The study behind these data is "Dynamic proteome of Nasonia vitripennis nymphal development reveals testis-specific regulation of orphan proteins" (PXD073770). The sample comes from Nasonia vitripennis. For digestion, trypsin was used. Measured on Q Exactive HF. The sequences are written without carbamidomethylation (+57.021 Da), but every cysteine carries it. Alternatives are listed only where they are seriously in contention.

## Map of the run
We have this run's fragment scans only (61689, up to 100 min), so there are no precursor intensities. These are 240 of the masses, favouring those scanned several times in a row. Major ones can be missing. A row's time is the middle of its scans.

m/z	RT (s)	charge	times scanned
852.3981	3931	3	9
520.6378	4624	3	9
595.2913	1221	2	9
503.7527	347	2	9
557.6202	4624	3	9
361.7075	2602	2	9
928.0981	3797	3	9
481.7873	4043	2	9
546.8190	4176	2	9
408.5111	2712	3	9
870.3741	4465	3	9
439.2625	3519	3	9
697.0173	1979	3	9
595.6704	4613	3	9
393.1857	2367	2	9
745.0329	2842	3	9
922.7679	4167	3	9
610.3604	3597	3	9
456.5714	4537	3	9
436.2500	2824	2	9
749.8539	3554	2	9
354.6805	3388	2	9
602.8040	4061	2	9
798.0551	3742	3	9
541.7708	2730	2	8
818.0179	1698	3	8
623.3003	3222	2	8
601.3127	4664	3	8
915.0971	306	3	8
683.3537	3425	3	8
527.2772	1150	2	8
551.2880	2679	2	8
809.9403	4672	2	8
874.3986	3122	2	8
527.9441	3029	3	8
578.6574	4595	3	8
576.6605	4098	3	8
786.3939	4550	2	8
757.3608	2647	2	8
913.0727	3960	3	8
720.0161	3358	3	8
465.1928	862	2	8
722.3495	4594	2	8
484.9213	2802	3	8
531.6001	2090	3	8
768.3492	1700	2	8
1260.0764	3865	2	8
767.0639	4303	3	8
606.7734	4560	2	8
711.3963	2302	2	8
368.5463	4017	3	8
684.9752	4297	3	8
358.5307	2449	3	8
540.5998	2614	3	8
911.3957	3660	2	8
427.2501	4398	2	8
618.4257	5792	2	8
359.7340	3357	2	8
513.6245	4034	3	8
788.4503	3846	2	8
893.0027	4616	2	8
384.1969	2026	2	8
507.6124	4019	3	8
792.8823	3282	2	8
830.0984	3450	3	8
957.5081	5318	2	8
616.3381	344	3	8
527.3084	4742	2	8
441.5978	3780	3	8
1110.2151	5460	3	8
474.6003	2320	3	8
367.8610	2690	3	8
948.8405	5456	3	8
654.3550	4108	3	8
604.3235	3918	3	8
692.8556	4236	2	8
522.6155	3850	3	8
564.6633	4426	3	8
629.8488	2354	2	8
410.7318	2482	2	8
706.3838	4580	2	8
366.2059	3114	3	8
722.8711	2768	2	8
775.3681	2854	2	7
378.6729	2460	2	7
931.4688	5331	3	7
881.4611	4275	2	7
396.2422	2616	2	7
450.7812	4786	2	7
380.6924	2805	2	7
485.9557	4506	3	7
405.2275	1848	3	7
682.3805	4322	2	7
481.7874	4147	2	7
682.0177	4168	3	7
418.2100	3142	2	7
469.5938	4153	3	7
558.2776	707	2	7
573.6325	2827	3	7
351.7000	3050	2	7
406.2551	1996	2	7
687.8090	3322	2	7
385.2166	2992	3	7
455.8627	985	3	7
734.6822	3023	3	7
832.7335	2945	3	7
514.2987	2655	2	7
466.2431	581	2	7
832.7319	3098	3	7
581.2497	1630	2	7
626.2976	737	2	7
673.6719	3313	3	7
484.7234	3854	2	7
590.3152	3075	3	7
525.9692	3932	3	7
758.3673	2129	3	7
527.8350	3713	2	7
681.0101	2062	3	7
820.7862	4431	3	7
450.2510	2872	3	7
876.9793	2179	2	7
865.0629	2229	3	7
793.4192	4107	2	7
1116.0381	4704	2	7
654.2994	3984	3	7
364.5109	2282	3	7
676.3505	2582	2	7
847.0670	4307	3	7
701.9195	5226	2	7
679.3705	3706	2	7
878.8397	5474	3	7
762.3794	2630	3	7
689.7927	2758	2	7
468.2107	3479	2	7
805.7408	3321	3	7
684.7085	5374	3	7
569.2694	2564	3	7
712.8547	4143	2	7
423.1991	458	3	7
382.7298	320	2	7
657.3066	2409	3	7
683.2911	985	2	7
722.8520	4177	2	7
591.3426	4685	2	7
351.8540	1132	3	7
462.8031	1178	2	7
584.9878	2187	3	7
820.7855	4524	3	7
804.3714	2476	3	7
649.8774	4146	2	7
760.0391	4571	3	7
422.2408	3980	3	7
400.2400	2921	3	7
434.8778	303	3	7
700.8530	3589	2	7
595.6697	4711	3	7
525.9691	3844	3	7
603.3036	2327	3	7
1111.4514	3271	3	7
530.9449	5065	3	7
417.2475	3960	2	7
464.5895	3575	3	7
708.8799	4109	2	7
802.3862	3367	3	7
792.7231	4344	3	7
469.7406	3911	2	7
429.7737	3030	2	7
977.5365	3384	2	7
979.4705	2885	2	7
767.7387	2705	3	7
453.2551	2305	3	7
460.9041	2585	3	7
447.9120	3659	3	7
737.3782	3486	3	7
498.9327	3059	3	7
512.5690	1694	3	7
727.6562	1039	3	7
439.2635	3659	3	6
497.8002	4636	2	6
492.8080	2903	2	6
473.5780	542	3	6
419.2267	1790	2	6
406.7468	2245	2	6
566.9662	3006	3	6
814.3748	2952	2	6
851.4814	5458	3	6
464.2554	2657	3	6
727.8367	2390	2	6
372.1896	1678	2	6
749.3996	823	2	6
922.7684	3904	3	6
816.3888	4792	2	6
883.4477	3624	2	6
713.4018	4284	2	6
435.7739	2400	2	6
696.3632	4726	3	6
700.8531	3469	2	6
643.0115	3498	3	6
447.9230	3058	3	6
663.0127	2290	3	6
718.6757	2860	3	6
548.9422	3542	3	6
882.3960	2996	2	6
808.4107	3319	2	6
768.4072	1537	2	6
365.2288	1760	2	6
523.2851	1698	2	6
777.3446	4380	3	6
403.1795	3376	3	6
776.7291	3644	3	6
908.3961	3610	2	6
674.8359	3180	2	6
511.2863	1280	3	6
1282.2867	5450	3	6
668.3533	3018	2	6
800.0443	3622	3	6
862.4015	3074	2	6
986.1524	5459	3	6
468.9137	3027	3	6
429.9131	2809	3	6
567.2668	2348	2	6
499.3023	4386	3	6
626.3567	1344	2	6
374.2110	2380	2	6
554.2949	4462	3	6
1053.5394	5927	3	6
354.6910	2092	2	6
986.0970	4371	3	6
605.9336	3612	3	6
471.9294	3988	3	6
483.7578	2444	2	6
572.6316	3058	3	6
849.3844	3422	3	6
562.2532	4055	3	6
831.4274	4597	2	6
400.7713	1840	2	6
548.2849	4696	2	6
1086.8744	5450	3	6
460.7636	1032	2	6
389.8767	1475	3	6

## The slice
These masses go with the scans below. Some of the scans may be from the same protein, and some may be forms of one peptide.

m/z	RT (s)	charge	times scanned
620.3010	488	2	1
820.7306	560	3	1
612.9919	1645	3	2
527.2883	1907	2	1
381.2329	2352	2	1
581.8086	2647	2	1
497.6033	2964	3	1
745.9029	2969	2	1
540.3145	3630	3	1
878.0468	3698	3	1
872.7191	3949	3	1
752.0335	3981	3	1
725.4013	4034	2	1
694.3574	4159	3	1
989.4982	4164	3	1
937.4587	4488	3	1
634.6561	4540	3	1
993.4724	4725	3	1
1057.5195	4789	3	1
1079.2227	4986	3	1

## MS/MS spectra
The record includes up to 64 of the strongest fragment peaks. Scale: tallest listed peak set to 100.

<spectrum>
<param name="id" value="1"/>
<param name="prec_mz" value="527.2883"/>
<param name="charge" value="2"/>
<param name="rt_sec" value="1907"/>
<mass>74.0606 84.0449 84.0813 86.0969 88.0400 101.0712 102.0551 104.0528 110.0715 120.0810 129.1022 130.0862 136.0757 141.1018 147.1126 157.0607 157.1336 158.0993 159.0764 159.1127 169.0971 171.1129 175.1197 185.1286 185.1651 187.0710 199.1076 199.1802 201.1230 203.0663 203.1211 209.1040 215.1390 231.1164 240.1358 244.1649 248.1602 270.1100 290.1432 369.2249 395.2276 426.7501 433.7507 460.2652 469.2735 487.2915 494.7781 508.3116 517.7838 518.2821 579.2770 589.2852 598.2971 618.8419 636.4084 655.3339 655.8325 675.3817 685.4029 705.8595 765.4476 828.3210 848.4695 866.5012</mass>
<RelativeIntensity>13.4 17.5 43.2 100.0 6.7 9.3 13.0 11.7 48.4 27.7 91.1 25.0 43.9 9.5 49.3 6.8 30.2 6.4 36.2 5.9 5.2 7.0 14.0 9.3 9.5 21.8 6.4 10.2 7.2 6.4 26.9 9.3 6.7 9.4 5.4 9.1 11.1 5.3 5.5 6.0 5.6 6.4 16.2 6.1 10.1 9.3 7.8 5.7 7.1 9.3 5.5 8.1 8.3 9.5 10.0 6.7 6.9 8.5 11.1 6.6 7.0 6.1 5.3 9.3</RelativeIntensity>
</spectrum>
Assignments:
mz,ion
74.06,imm T
84.04,imm E-H2O
84.08,imm K-NH3
86.10,imm L/I
88.04,a1
102.06,imm E
120.08,imm F
129.10,y1-H2O
130.09,y1-NH3
147.11,y1
159.08,a2
187.07,b2
248.16,y2
270.11,b3-H2O
395.23,y3
433.75,y7++
460.27,y8-H2O++
469.27,y8++
508.31,y4
517.78,parent-H2O++
518.28,parent-H2O++ 13C
636.41,y5
765.45,y6
866.50,y7
Candidates:
* DATEKLFTK selected as M+1 (almost certain, 99%)

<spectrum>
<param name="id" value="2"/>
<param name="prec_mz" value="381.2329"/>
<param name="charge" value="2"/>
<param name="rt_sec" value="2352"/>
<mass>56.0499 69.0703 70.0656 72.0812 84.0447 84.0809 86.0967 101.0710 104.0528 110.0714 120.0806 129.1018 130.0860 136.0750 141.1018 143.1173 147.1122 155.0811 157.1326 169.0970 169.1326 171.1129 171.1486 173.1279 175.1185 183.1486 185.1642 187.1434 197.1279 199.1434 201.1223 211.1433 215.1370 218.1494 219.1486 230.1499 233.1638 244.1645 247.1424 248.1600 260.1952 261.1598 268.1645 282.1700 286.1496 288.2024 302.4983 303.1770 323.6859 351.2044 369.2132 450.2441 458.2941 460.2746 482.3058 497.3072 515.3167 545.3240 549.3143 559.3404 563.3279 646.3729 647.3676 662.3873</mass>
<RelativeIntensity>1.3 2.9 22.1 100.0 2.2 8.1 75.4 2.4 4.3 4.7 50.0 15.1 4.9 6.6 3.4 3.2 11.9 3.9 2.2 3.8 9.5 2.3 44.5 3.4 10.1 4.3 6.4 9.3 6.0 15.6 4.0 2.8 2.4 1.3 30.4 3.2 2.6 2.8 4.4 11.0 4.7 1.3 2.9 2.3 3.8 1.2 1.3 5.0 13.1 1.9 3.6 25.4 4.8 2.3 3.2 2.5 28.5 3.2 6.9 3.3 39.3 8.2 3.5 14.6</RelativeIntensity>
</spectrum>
Assignments:
mz,ion
70.07,imm P
72.08,imm V
84.08,imm K-NH3
86.10,imm L/I
120.08,imm F
129.10,y1-H2O
130.09,y1-NH3
147.11,y1
155.08,int. GP
183.15,int. PL-CO
187.14,int. LT-CO
197.13,int. LT-H2O
211.14,int. PL
215.14,int. LT
219.15,a2
230.15,y2-H2O
247.14,b2
248.16,y2
268.16,int. GPL
286.15,b3-H2O
369.21,int. GPLT
458.29,y4
497.31,y5-H2O
515.32,y5
662.39,y6
Candidates:
* VFGPLTK (almost certain, 99%)

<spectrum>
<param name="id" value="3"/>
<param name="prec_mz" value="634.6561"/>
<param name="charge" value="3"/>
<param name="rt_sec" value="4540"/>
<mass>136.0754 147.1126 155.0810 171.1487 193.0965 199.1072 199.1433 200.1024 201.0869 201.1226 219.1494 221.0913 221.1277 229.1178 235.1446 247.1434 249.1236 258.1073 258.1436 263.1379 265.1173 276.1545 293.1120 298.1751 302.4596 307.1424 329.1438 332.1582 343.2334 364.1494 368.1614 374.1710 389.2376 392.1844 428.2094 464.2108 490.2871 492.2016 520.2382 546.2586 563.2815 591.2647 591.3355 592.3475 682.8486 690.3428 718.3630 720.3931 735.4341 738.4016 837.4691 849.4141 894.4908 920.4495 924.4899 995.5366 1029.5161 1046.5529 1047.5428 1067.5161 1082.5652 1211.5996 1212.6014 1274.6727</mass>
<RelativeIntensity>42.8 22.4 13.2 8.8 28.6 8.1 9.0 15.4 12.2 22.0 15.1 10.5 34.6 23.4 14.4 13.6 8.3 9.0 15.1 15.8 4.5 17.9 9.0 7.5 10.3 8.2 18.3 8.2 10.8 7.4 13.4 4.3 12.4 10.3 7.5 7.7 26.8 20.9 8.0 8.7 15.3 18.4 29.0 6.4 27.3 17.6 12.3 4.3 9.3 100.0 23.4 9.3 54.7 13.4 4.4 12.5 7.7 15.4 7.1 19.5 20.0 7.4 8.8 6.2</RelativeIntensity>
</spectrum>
Assignments:
mz,ion
136.08,imm Y
147.11,y1
193.10,a2
221.09,b2
368.16,b3
682.85,y12++
718.36,y13++
849.41,y7
920.45,y8
1067.52,y9
Candidates:
* GYFVAPTVFADVKDNMK (highly likely, 95%)
Probable co-eluting peptide: AGAEYVVESTGVFTTIEK, charge 3, m/z 634.32; its peaks: b3 200.10, y2 276.15, b4 329.14, y3 389.24, y4 490.29, y5 591.34, b7 690.34, y6 738.40, y7 837.47, y8 894.49, y9 995.54, y10 1082.57

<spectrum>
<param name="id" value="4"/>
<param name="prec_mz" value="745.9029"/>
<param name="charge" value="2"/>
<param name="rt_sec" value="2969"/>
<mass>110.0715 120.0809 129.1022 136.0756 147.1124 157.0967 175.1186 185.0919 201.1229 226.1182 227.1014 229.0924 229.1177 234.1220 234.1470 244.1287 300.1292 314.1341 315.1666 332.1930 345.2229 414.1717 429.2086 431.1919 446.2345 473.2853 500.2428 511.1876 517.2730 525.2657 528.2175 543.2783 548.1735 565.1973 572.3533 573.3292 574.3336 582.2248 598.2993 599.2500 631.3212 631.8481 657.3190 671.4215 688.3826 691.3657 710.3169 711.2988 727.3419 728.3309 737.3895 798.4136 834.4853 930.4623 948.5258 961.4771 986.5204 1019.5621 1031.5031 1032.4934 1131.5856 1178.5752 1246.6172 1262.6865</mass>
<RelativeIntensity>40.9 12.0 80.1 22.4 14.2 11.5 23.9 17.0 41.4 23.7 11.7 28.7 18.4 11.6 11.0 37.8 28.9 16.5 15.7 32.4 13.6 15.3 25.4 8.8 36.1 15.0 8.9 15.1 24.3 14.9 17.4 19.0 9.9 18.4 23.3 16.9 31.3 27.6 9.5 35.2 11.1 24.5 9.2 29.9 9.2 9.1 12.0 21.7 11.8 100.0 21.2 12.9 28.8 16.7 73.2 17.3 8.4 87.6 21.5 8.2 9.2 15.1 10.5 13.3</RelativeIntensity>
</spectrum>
Assignments:
mz,ion
136.08,imm Y
175.12,y1
201.12,a2
229.12,b2
315.17,int. DKA
345.22,y3
429.21,int. DKAN
473.29,y4
525.27,b5-H2O
543.28,b5
572.35,y5
574.33,y10++
631.85,y11++
657.32,b6
671.42,y6
688.38,y12++
737.39,parent-NH3++
834.49,y7
948.53,y8
1019.56,y9
1262.69,y11
Candidates:
* DIDKANYVVQGLR (almost certain, 99%)
Probable co-eluting peptide: LEHGYLHHDAVYSIYYPR, charge 3, m/z 745.03; its peaks: y4 598.30, y6 798.41, y7 961.48, y9 1131.59, y10 1246.62

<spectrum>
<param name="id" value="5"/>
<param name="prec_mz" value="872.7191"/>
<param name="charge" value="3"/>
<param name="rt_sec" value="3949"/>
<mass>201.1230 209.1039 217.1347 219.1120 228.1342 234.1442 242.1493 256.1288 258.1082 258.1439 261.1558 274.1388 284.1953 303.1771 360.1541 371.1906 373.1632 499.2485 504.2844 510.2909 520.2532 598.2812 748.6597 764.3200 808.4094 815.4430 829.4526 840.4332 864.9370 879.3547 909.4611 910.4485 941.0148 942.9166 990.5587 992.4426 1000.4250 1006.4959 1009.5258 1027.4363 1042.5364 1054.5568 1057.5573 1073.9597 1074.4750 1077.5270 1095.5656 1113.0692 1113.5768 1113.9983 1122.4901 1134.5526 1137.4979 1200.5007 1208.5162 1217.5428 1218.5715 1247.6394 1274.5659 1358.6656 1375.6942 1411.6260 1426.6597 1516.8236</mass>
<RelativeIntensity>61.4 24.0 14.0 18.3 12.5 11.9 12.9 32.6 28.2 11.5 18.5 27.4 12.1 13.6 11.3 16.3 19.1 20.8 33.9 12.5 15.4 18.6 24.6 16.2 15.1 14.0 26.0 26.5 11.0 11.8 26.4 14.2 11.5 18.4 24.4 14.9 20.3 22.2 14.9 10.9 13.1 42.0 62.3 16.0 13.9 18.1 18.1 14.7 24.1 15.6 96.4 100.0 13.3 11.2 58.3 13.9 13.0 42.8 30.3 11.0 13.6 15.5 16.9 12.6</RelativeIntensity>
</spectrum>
Assignments:
mz,ion
201.12,b2
258.14,b3
261.16,y2
360.15,int. DPF
520.25,y4
764.32,y6
879.35,y7
942.92,y16++
992.44,y8
1000.43,y17++
1073.96,y18++
1122.49,y19++
1208.52,y21++
1217.54,y10
1274.57,y11
1411.63,y12
Candidates:
* TVGDPFDMNVEHGPQIDEDQMNK (almost certain, 99%)

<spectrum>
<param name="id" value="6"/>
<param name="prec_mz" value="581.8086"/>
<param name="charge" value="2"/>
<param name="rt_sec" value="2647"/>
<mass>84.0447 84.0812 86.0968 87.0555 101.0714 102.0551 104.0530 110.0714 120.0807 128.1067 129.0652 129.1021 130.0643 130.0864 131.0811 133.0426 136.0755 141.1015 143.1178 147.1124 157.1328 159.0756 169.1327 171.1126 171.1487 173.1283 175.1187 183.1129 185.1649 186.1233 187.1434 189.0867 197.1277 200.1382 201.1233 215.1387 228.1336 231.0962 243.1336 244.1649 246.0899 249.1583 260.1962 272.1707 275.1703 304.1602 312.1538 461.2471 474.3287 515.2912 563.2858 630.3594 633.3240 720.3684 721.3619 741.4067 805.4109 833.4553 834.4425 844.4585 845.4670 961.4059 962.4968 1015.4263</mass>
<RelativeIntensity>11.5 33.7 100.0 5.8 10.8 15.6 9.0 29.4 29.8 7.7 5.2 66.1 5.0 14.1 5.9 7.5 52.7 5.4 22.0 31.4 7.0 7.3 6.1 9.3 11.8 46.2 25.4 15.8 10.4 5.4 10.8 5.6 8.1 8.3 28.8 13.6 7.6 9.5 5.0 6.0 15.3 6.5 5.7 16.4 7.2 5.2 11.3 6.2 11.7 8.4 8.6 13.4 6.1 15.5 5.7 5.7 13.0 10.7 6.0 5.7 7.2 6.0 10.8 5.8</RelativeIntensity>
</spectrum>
Assignments:
mz,ion
84.04,imm E-H2O
84.08,imm K-NH3
86.10,imm L/I
101.07,imm Q
102.06,imm E
129.10,y1-H2O
130.09,y1-NH3
147.11,y1
173.13,a2
183.11,b2-H2O
201.12,b2
275.17,y2
312.15,b3-H2O
461.25,y3
633.32,y5
720.37,y6
833.46,y7
962.50,y8
Candidates:
* VTELSTAWQK (almost certain, 99%)

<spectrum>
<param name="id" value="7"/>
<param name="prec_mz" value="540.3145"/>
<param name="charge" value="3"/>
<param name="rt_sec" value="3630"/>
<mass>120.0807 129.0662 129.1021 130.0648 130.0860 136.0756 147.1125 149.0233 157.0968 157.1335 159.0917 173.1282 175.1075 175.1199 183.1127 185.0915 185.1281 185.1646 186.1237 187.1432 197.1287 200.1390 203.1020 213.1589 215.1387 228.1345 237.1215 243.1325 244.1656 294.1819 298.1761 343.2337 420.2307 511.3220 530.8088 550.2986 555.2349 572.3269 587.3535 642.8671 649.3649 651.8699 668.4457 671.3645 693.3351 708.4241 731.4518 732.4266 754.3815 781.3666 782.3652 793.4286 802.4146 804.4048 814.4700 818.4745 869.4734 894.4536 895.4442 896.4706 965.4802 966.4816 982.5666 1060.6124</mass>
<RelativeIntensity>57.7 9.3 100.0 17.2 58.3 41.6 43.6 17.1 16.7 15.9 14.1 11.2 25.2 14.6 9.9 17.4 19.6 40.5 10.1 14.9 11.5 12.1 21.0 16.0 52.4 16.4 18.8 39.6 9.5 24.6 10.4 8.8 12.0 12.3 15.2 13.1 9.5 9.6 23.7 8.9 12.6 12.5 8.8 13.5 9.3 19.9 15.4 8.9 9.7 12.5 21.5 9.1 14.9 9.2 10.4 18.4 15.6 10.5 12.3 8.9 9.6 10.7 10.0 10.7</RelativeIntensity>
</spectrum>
Assignments:
mz,ion
120.08,imm F
129.10,y1-H2O
130.09,y1-NH3
147.11,y1
175.11,a2
185.09,b2-H2O
203.10,b2
228.13,int. LGG
294.18,y2
298.18,b3-H2O
530.81,y10++
587.35,y11++
642.87,y12-H2O++
651.87,y12++
708.42,y13++
731.45,y6
818.47,y7
869.47,b9-H2O
1060.61,y10
Candidates:
* TTLELGGKSPNIIFK selected as M+1 (almost certain, 99%)

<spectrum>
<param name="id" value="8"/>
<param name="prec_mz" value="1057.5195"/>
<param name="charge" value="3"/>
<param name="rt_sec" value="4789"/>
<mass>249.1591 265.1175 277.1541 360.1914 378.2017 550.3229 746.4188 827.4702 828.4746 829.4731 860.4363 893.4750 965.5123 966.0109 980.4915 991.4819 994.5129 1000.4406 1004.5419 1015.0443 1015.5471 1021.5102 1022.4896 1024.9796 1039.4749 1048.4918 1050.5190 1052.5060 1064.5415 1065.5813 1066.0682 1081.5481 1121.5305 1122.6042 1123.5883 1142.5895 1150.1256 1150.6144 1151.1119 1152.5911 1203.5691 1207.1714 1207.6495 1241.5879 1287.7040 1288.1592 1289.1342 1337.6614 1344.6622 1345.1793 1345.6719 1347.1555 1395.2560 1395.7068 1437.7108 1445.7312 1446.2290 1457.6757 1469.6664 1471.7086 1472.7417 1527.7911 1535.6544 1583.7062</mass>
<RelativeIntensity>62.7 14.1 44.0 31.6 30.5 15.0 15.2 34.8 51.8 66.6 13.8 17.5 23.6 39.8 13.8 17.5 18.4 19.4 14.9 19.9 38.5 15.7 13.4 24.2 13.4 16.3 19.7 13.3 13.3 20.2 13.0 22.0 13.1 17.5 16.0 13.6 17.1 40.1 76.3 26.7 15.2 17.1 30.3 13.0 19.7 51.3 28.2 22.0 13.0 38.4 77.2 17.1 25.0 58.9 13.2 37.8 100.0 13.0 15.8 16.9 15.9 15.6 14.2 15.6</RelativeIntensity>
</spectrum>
Assignments:
mz,ion
746.42,b7
829.47,y9-CH4SO
893.48,y9
994.51,y10
1064.54,y11-NH3
1081.55,y11
1203.57,y23-H2O++
1241.59,y12
1347.16,y26++
1469.67,y14
1583.71,y15
Candidates:
* ALYEVGLSGCPIINVNNNCSTGSTALM(+15.99)VAK selected as M+1 (highly likely, 85%)

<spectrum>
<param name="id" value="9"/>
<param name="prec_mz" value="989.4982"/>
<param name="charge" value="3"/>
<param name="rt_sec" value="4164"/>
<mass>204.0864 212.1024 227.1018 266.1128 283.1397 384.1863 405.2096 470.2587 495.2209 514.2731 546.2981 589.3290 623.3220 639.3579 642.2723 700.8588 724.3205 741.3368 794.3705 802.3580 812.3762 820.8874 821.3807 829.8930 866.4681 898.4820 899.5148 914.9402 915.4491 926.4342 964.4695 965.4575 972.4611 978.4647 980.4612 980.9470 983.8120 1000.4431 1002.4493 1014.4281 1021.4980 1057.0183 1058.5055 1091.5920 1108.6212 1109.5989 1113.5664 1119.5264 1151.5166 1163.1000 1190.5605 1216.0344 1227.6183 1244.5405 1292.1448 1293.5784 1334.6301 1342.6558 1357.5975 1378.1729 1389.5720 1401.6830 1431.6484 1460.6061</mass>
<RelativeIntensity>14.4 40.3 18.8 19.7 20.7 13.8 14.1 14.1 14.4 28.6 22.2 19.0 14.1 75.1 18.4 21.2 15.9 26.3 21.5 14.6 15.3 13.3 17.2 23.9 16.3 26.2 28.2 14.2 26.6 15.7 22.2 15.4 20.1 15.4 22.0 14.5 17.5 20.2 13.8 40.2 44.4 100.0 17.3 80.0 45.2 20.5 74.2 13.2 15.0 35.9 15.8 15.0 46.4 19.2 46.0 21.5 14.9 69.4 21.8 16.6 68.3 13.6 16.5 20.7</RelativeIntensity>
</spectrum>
Assignments:
mz,ion
212.10,b2
266.11,b3-NH3
283.14,b3
384.19,b4
495.22,b5-H2O
642.27,b6
700.86,y13++
724.32,b7-NH3
741.34,b7
899.51,y8
914.94,y17++
915.45,y17++ 13C
964.47,y18++
983.81,parent-NH3+++
1021.50,y19++
1057.02,y20++
1109.60,y10-H2O
1113.57,y21++
1163.10,y22++
1227.62,y23++
1292.14,y24++
1342.66,y25++
1378.17,y26++
Candidates:
* NPATEEVIANVQQGDASDIDQAVQAARR (highly likely, 90%)

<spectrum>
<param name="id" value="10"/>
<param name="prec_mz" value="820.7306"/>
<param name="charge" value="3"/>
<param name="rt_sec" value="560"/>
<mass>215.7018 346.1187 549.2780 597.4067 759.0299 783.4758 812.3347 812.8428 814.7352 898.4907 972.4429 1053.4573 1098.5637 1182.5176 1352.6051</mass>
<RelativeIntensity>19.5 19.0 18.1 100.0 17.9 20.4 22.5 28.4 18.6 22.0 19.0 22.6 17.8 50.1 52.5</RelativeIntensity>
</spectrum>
Assignments: no assignments
Candidates: no reliable match

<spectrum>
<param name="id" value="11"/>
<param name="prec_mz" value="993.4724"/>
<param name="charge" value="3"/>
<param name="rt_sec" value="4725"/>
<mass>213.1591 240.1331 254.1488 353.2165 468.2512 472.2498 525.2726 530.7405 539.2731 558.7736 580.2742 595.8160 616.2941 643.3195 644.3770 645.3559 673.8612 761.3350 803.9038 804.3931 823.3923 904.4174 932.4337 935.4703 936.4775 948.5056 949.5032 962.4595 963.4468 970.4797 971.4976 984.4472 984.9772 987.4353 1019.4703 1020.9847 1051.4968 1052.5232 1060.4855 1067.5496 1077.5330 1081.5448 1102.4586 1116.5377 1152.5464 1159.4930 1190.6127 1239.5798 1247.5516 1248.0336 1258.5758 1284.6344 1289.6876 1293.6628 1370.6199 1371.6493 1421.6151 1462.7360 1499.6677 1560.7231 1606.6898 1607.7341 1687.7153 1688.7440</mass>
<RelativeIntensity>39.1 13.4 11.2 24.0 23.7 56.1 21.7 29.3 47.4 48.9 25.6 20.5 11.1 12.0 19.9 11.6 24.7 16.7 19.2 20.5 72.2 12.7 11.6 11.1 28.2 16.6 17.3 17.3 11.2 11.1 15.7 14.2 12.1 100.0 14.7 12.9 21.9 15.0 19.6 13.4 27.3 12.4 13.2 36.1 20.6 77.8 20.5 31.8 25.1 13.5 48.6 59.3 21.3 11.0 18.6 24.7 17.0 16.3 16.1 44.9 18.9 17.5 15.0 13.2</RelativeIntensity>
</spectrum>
Assignments:
mz,ion
539.27,b9++
595.82,b10++
645.36,b11++
673.86,b12++
803.90,b14++
823.39,y7
904.42,b16-NH3++
936.48,y8
948.51,b8
949.50,b8 13C
963.45,b17++
1020.98,b18++
1051.50,y9
1077.53,b9
1152.55,y10
1190.61,b10
1239.58,y11
1284.63,b23-H2O++
1289.69,b11
1370.62,y12
1499.67,y13
1687.72,y15
Candidates:
* HRLENQAVEIVGMEMSTDLPSTFSER selected as M+2 (highly likely, 90%)

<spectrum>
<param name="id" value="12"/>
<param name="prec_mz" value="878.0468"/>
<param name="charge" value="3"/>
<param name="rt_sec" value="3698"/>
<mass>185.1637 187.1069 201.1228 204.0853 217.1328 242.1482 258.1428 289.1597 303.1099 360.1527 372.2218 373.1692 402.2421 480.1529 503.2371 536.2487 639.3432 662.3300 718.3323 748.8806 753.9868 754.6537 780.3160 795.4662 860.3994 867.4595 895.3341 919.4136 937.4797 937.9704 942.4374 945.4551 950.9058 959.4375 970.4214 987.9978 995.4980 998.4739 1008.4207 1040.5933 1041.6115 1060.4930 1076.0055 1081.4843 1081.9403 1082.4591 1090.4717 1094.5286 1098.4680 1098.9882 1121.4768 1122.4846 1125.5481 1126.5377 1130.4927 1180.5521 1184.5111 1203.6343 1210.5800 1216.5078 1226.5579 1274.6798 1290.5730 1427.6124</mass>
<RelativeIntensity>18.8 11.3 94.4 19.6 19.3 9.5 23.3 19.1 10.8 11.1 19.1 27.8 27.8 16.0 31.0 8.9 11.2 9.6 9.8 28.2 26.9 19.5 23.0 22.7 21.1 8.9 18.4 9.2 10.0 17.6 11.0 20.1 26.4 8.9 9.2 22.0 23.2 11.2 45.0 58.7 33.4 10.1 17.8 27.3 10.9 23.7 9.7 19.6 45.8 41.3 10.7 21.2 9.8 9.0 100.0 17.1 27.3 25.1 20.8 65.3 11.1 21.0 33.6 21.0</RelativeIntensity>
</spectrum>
Relative to scan 5, this peptide measures about 15.98 Da heavier. Shared peaks include that scan's b2 and b3. Shifted by that mass: scan 5's y4 to 536.25, y6 to 780.32, y7 to 895.33, y8 to 1008.42, y11 to 1290.57.
Assignments:
mz,ion
201.12,b2
258.14,b3
360.15,int. DPF
373.17,b4
536.25,y4
780.32,y6
860.40,b16-H2O++
895.33,y7
950.91,y16++
1008.42,y8
1081.94,y18++
1121.48,y19-H2O++
1130.49,y19++
1184.51,y21-CH4SO++
1216.51,y21++
1226.56,y11-CH4SO
1290.57,y11
1427.61,y12
Candidates:
* TVGDPFDMNVEHGPQIDEDQM(+15.99)NK (almost certain, 99%)

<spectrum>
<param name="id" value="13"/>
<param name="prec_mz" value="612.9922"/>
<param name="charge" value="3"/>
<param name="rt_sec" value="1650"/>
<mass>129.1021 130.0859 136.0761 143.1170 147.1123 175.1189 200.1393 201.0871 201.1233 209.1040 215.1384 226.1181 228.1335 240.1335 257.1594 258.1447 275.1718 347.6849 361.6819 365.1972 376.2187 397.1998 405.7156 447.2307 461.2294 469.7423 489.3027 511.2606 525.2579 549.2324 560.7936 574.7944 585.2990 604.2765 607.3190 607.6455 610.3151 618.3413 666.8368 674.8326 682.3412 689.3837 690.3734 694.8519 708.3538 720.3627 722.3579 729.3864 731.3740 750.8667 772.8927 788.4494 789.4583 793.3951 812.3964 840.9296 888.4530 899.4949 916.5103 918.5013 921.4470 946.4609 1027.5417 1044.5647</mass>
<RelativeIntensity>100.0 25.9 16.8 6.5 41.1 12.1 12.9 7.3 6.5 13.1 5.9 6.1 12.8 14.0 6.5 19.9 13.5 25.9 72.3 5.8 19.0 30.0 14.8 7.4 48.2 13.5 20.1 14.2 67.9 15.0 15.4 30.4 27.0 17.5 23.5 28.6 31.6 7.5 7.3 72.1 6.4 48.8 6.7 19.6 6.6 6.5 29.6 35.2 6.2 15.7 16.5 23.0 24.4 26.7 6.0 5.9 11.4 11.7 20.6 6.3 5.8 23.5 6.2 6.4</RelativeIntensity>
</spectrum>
Assignments:
mz,ion
129.10,y1-H2O
130.09,y1-NH3
147.11,y1
200.14,int. QV-CO
201.09,int. AE
209.10,int. HA
215.14,int. LT
228.13,int. QV
257.16,y2-H2O
258.14,y2-NH3
275.17,y2
361.68,b6++
376.22,y3
397.20,b7++
461.23,b8++
489.30,y4
525.26,b9++
574.79,b10++
585.30,b5
607.32,parent-NH3+++
610.32,b11++
618.34,y5
674.83,b12++
689.38,y6
722.36,b6
731.37,b13++
772.89,b14-H2O++
788.45,y7
793.40,b7
916.51,y8
921.45,b8
1027.54,y9-NH3
1044.56,y9
Candidates:
* IRDAEHAQQVAELTQK (almost certain, 99%)

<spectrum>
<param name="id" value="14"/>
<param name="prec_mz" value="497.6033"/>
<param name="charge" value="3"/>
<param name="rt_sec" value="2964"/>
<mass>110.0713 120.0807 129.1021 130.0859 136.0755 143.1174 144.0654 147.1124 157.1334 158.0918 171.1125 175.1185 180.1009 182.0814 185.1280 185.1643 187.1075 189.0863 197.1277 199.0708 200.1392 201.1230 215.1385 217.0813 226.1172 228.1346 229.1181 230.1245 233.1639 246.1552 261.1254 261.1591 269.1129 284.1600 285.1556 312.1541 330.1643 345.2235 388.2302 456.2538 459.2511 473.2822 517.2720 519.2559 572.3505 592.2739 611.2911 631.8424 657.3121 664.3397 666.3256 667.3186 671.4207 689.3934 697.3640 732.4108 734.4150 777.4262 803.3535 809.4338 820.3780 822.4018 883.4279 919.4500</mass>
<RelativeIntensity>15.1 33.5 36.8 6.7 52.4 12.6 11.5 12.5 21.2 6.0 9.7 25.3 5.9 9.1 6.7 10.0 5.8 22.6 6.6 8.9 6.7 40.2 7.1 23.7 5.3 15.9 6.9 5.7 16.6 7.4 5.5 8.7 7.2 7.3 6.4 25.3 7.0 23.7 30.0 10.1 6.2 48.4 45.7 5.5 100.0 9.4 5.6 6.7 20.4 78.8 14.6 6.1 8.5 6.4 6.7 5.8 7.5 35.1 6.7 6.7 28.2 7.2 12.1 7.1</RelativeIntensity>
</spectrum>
The same neutral mass as scan 4, at another charge and at about the same time. Shared peaks include that scan's b2, b6, y1, y3, y4, y5, y6 and y11++.
Assignments:
mz,ion
136.08,imm Y
158.09,y1-NH3
175.12,y1
201.12,a2
229.12,b2
285.16,int. VQG
345.22,y3
456.25,y4-NH3
473.28,y4
572.35,y5
631.84,y11++
657.31,b6
671.42,y6
803.35,b7-NH3
820.38,b7
919.45,b8
Candidates:
* DIDKANYVVQGLR (almost certain, 99%)

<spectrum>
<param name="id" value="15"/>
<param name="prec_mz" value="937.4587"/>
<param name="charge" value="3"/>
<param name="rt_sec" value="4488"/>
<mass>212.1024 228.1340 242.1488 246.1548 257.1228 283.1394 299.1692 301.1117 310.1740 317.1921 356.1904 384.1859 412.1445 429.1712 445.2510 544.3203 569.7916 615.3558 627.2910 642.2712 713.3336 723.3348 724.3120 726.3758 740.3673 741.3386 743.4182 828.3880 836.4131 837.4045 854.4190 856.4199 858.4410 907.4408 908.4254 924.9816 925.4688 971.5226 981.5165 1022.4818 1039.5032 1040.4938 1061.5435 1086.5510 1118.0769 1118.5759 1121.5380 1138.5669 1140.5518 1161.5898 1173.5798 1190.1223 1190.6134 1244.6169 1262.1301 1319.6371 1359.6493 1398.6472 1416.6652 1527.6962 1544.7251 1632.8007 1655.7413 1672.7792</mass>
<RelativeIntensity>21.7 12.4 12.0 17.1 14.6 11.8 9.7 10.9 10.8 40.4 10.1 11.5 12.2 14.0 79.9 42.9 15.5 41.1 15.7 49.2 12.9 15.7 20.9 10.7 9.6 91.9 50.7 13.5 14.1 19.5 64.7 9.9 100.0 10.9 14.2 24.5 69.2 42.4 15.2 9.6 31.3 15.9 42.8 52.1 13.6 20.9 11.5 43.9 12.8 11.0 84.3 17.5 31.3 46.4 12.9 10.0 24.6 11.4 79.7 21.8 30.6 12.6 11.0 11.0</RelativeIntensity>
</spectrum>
Compared with scan 9, the neutral mass is about 156.12 Da lighter. The peaks in common include scan 9's b2, b3, b4, b6 and b7.
Assignments:
mz,ion
212.10,b2
228.13,int. VQ
246.15,y2
257.12,int. QQ
283.14,b3
299.17,int. IAN
301.11,int. QGD
317.19,y3
356.19,a4
384.19,b4
429.17,int. QQGD
445.25,y4
544.32,y5
615.36,y6
642.27,b6
723.33,b7-H2O
724.31,b7-NH3
741.34,b7
743.42,y7
828.39,y16-NH3++
836.41,b8-H2O
837.40,b8-NH3
854.42,b8
858.44,y8
907.44,b9-H2O
908.43,b9-NH3
925.47,b9
971.52,y9
1022.48,b10-NH3
1039.50,b10
1086.55,y10
1121.54,b11-NH3
1138.57,b11
1140.55,y22-H2O++
1173.58,y11
1244.62,y12
1359.65,y13
1398.65,y14-H2O
1416.67,y14
1527.70,y15-NH3
1544.73,y15
1655.74,y16-NH3
1672.78,y16
Candidates:
* NPATEEVIANVQQGDASDIDQAVQAAR (almost certain, 99%)

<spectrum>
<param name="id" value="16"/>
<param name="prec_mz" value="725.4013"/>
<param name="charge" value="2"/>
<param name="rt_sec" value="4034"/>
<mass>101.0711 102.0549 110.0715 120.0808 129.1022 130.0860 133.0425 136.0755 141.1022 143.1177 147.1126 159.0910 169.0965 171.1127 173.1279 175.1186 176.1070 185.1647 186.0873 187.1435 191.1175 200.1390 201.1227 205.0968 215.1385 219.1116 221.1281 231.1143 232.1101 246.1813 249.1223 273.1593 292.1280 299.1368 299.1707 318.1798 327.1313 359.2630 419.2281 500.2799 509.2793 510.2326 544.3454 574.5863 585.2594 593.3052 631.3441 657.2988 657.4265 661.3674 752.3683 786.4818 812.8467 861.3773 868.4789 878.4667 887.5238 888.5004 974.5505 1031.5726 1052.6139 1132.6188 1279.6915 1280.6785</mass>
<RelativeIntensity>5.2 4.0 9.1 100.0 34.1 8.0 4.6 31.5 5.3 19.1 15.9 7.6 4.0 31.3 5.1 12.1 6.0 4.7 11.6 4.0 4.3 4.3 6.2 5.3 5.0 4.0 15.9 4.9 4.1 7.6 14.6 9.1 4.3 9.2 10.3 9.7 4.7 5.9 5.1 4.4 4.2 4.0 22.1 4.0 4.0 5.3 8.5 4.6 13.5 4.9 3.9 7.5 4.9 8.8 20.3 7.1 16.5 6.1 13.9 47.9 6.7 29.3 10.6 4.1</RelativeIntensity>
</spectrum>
Assignments:
mz,ion
101.07,imm Q
102.05,imm E
120.08,imm F
129.10,y1-H2O
130.09,y1-NH3
143.12,a2
147.11,y1
171.11,b2
186.09,int. GQ
191.12,int. AF-CO
219.11,int. AF
221.13,int. FT-CO
231.11,int. FT-H2O
246.18,y2
249.12,int. FT
299.17,int. IGQ
318.18,b3
359.26,y3
419.23,b4
544.35,y5
631.34,y12-H2O++
657.43,y6
887.52,y8
974.55,y9
1031.57,y10
1132.62,y11
1279.69,y12
Candidates:
* VAFTGSTEIGQLVK (almost certain, 99%)

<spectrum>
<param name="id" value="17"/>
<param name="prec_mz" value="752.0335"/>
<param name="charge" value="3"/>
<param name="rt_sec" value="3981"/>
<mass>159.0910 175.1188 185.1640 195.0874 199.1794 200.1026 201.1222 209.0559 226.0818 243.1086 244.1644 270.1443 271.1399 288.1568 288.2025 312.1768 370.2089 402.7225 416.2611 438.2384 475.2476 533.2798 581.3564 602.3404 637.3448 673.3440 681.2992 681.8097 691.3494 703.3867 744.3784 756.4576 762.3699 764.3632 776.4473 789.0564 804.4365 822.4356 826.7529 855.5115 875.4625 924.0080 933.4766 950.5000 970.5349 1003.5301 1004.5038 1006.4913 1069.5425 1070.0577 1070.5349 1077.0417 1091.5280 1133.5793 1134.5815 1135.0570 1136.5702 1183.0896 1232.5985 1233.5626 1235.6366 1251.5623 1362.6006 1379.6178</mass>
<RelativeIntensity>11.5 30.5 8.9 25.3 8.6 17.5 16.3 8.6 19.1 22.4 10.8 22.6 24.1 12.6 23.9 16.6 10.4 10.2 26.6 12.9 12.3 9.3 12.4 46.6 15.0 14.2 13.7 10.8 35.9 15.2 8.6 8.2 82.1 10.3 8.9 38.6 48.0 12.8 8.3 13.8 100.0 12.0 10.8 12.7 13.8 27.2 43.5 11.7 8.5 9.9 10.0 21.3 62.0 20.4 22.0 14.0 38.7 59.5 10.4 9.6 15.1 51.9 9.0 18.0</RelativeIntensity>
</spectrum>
Assignments:
mz,ion
159.09,imm W
175.12,y1
195.09,b2
200.10,int. AQ
288.20,y2
370.21,int. GLAQ
402.72,b9++
416.26,y3
438.24,b10++
533.28,b6
602.34,y4
673.34,b8-H2O
681.30,y10-H2O++
681.81,b14-NH3++
691.35,b8
762.37,y5
804.44,b9
875.46,b10
1003.53,b11
1004.50,y7
1091.53,y8
1232.60,b13-H2O
1233.56,b13-NH3
1251.56,y9
1362.60,b14-NH3
1379.62,b14
Candidates:
* GHPLGATGLAQCSELCWQLR (almost certain, 99%)

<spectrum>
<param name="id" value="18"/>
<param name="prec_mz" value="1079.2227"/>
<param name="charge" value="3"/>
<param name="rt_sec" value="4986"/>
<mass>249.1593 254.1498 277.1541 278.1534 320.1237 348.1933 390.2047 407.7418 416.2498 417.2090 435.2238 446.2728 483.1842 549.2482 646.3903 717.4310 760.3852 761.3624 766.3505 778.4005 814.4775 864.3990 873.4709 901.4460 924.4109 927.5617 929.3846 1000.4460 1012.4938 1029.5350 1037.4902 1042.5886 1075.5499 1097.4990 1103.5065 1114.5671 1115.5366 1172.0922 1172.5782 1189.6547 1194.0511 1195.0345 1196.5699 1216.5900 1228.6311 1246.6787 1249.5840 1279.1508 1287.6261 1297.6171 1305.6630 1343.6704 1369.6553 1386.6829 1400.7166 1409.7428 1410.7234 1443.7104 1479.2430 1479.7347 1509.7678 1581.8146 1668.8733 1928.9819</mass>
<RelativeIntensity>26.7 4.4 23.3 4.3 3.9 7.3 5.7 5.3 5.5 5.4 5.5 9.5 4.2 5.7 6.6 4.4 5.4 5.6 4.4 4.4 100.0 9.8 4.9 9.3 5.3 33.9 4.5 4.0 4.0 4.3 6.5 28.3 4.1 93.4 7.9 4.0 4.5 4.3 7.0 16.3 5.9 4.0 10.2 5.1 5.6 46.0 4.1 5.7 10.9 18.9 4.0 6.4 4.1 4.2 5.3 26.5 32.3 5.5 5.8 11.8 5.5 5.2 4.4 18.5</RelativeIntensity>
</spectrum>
Assignments:
mz,ion
249.16,a2
277.15,b2
320.12,int. GFD
348.19,b3
407.74,y8++
417.21,b4-H2O
435.22,b4
446.27,y4
483.18,int. YGFD
646.39,y6
717.43,y7
760.39,b7-H2O
778.40,b7
814.48,y8
873.47,b8-H2O
927.56,y9
1042.59,y10
1103.51,b10-NH3
1114.57,y21++
1172.09,y22++
1189.65,y11
1228.63,y23++
1246.68,y12
1279.15,y24++
1305.66,b12
1343.67,y25++
1409.74,y13
1443.71,y27++
1479.24,y28++
1479.73,y28++ 13C
1581.81,y15
1668.87,y16
1928.98,y18
Candidates:
* YLASLETLDNGKPYSTAYGFDLPASIGTLR selected as M+2 (almost certain, 99%)

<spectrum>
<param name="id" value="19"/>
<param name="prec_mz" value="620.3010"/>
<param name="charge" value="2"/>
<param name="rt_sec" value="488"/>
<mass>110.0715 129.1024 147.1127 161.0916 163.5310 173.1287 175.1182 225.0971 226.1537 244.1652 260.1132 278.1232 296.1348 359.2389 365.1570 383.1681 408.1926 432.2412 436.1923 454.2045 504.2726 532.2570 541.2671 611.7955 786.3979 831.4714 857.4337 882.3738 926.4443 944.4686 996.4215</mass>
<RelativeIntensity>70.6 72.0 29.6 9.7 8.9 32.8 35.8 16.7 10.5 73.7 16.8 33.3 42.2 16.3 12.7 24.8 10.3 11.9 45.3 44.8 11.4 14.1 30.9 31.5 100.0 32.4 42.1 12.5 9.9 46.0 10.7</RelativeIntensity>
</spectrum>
Assignments:
mz,ion
110.07,imm H
129.10,y1-H2O
147.11,y1
225.10,int. SH
226.15,y2-H2O
244.17,y2
278.12,b3-H2O
296.13,b3
365.16,b4-H2O
383.17,b4
432.24,y4
436.19,b5-H2O
454.20,b5
532.26,y11-H2O++
541.27,y11++
786.40,y8
857.43,y9
944.47,y10
Candidates:
* ASHSAPAADSTPK (almost certain, 99%)

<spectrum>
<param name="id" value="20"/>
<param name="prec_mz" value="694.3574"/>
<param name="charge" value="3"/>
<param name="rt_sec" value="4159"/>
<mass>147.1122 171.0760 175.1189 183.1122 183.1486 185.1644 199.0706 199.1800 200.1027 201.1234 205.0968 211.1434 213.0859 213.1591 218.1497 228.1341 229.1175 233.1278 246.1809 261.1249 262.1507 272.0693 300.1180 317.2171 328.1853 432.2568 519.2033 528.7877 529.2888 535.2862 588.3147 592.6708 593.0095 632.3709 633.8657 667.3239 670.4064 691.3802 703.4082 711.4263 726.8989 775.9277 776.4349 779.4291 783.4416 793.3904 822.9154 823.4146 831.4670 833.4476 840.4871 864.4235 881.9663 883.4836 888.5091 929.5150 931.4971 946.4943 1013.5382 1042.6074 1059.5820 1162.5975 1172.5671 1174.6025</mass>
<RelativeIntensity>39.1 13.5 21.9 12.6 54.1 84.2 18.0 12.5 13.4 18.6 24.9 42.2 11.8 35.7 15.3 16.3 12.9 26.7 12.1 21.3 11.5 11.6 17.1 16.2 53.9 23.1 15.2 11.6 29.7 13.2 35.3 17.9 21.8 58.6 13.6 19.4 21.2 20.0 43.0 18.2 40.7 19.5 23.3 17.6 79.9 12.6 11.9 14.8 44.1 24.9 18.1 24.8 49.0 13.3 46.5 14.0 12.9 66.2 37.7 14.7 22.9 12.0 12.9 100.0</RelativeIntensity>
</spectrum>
Assignments:
mz,ion
147.11,y1
199.07,b2-H2O
246.18,y2
300.12,b3-H2O
317.22,y3
588.31,y16+++
775.93,y14++
776.43,y14++ 13C
833.45,y15++
881.97,y16++
1042.61,y9
Candidates:
* ESTPDNSVAHLQEELIAVK selected as M+1 (highly likely, 90%)

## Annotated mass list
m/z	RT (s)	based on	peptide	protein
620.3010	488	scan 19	ASHSAPAADSTPK	Rab-GAP TBC domain-containing protein (A0A7M7H617)
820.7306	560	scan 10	unknown	-
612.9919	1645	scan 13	IRDAEHAQQVAELTQK	Rab-GAP TBC domain-containing protein (A0A7M7H617)
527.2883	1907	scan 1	DATEKLFTK selected as M+1	Sterol carrier protein 2 (A0A7M7G887)
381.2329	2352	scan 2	VFGPLTK	Sterol carrier protein 2 (A0A7M7G887)
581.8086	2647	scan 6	VTELSTAWQK	Rab-GAP TBC domain-containing protein (A0A7M7H617)
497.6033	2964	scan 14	DIDKANYVVQGLR	Aldehyde dehydrogenase domain-containing protein (A0A7M7Q608)
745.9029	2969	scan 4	DIDKANYVVQGLR	Aldehyde dehydrogenase domain-containing protein (A0A7M7Q608)
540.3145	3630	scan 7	TTLELGGKSPNIIFK selected as M+1	Aldehyde dehydrogenase domain-containing protein (A0A7M7Q608)
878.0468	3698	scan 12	TVGDPFDMNVEHGPQIDEDQM(+15.99)NK	Aldehyde dehydrogenase domain-containing protein (A0A7M7Q608)
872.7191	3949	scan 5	TVGDPFDMNVEHGPQIDEDQMNK	Aldehyde dehydrogenase domain-containing protein (A0A7M7Q608)
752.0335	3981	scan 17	GHPLGATGLAQCSELCWQLR	Sterol carrier protein 2 (A0A7M7G887)
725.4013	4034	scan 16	VAFTGSTEIGQLVK	Aldehyde dehydrogenase domain-containing protein (A0A7M7Q608)
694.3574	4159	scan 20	ESTPDNSVAHLQEELIAVK selected as M+1	Rab-GAP TBC domain-containing protein (A0A7M7H617)
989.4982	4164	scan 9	NPATEEVIANVQQGDASDIDQAVQAARR	Aldehyde dehydrogenase domain-containing protein (A0A7M7Q608)
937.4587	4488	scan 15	NPATEEVIANVQQGDASDIDQAVQAAR	Aldehyde dehydrogenase domain-containing protein (A0A7M7Q608)
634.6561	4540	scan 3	GYFVAPTVFADVKDNMK	Aldehyde dehydrogenase domain-containing protein (A0A7M7Q608)
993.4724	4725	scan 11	HRLENQAVEIVGMEMSTDLPSTFSER selected as M+2	Sterol carrier protein 2 (A0A7M7G887)
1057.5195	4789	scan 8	ALYEVGLSGCPIINVNNNCSTGSTALM(+15.99)VAK selected as M+1	Sterol carrier protein 2 (A0A7M7G887)
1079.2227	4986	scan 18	YLASLETLDNGKPYSTAYGFDLPASIGTLR selected as M+2	Aldehyde dehydrogenase domain-containing protein (A0A7M7Q608)

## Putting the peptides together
- Scans 1, 2, 8, 11 and 17: 5 peptides of Sterol carrier protein 2 (A0A7M7G887). These scans cover residues 68-97, 207-213, 237-262, 275-283 and 346-365 of its 548 residues.
- Scans 3, 4, 5, 7, 9, 12, 14, 15, 16 and 18: 8 peptides of Aldehyde dehydrogenase domain-containing protein (A0A7M7Q608). These scans cover residues 53-80, 113-142, 252-265, 276-290, 341-363, 389-405 and 446-458 of its 511 residues.
- Scans 6, 13, 19 and 20: 4 peptides of Rab-GAP TBC domain-containing protein (A0A7M7H617). These scans cover residues 590-608, 625-634, 641-653 and 758-773 of its 875 residues.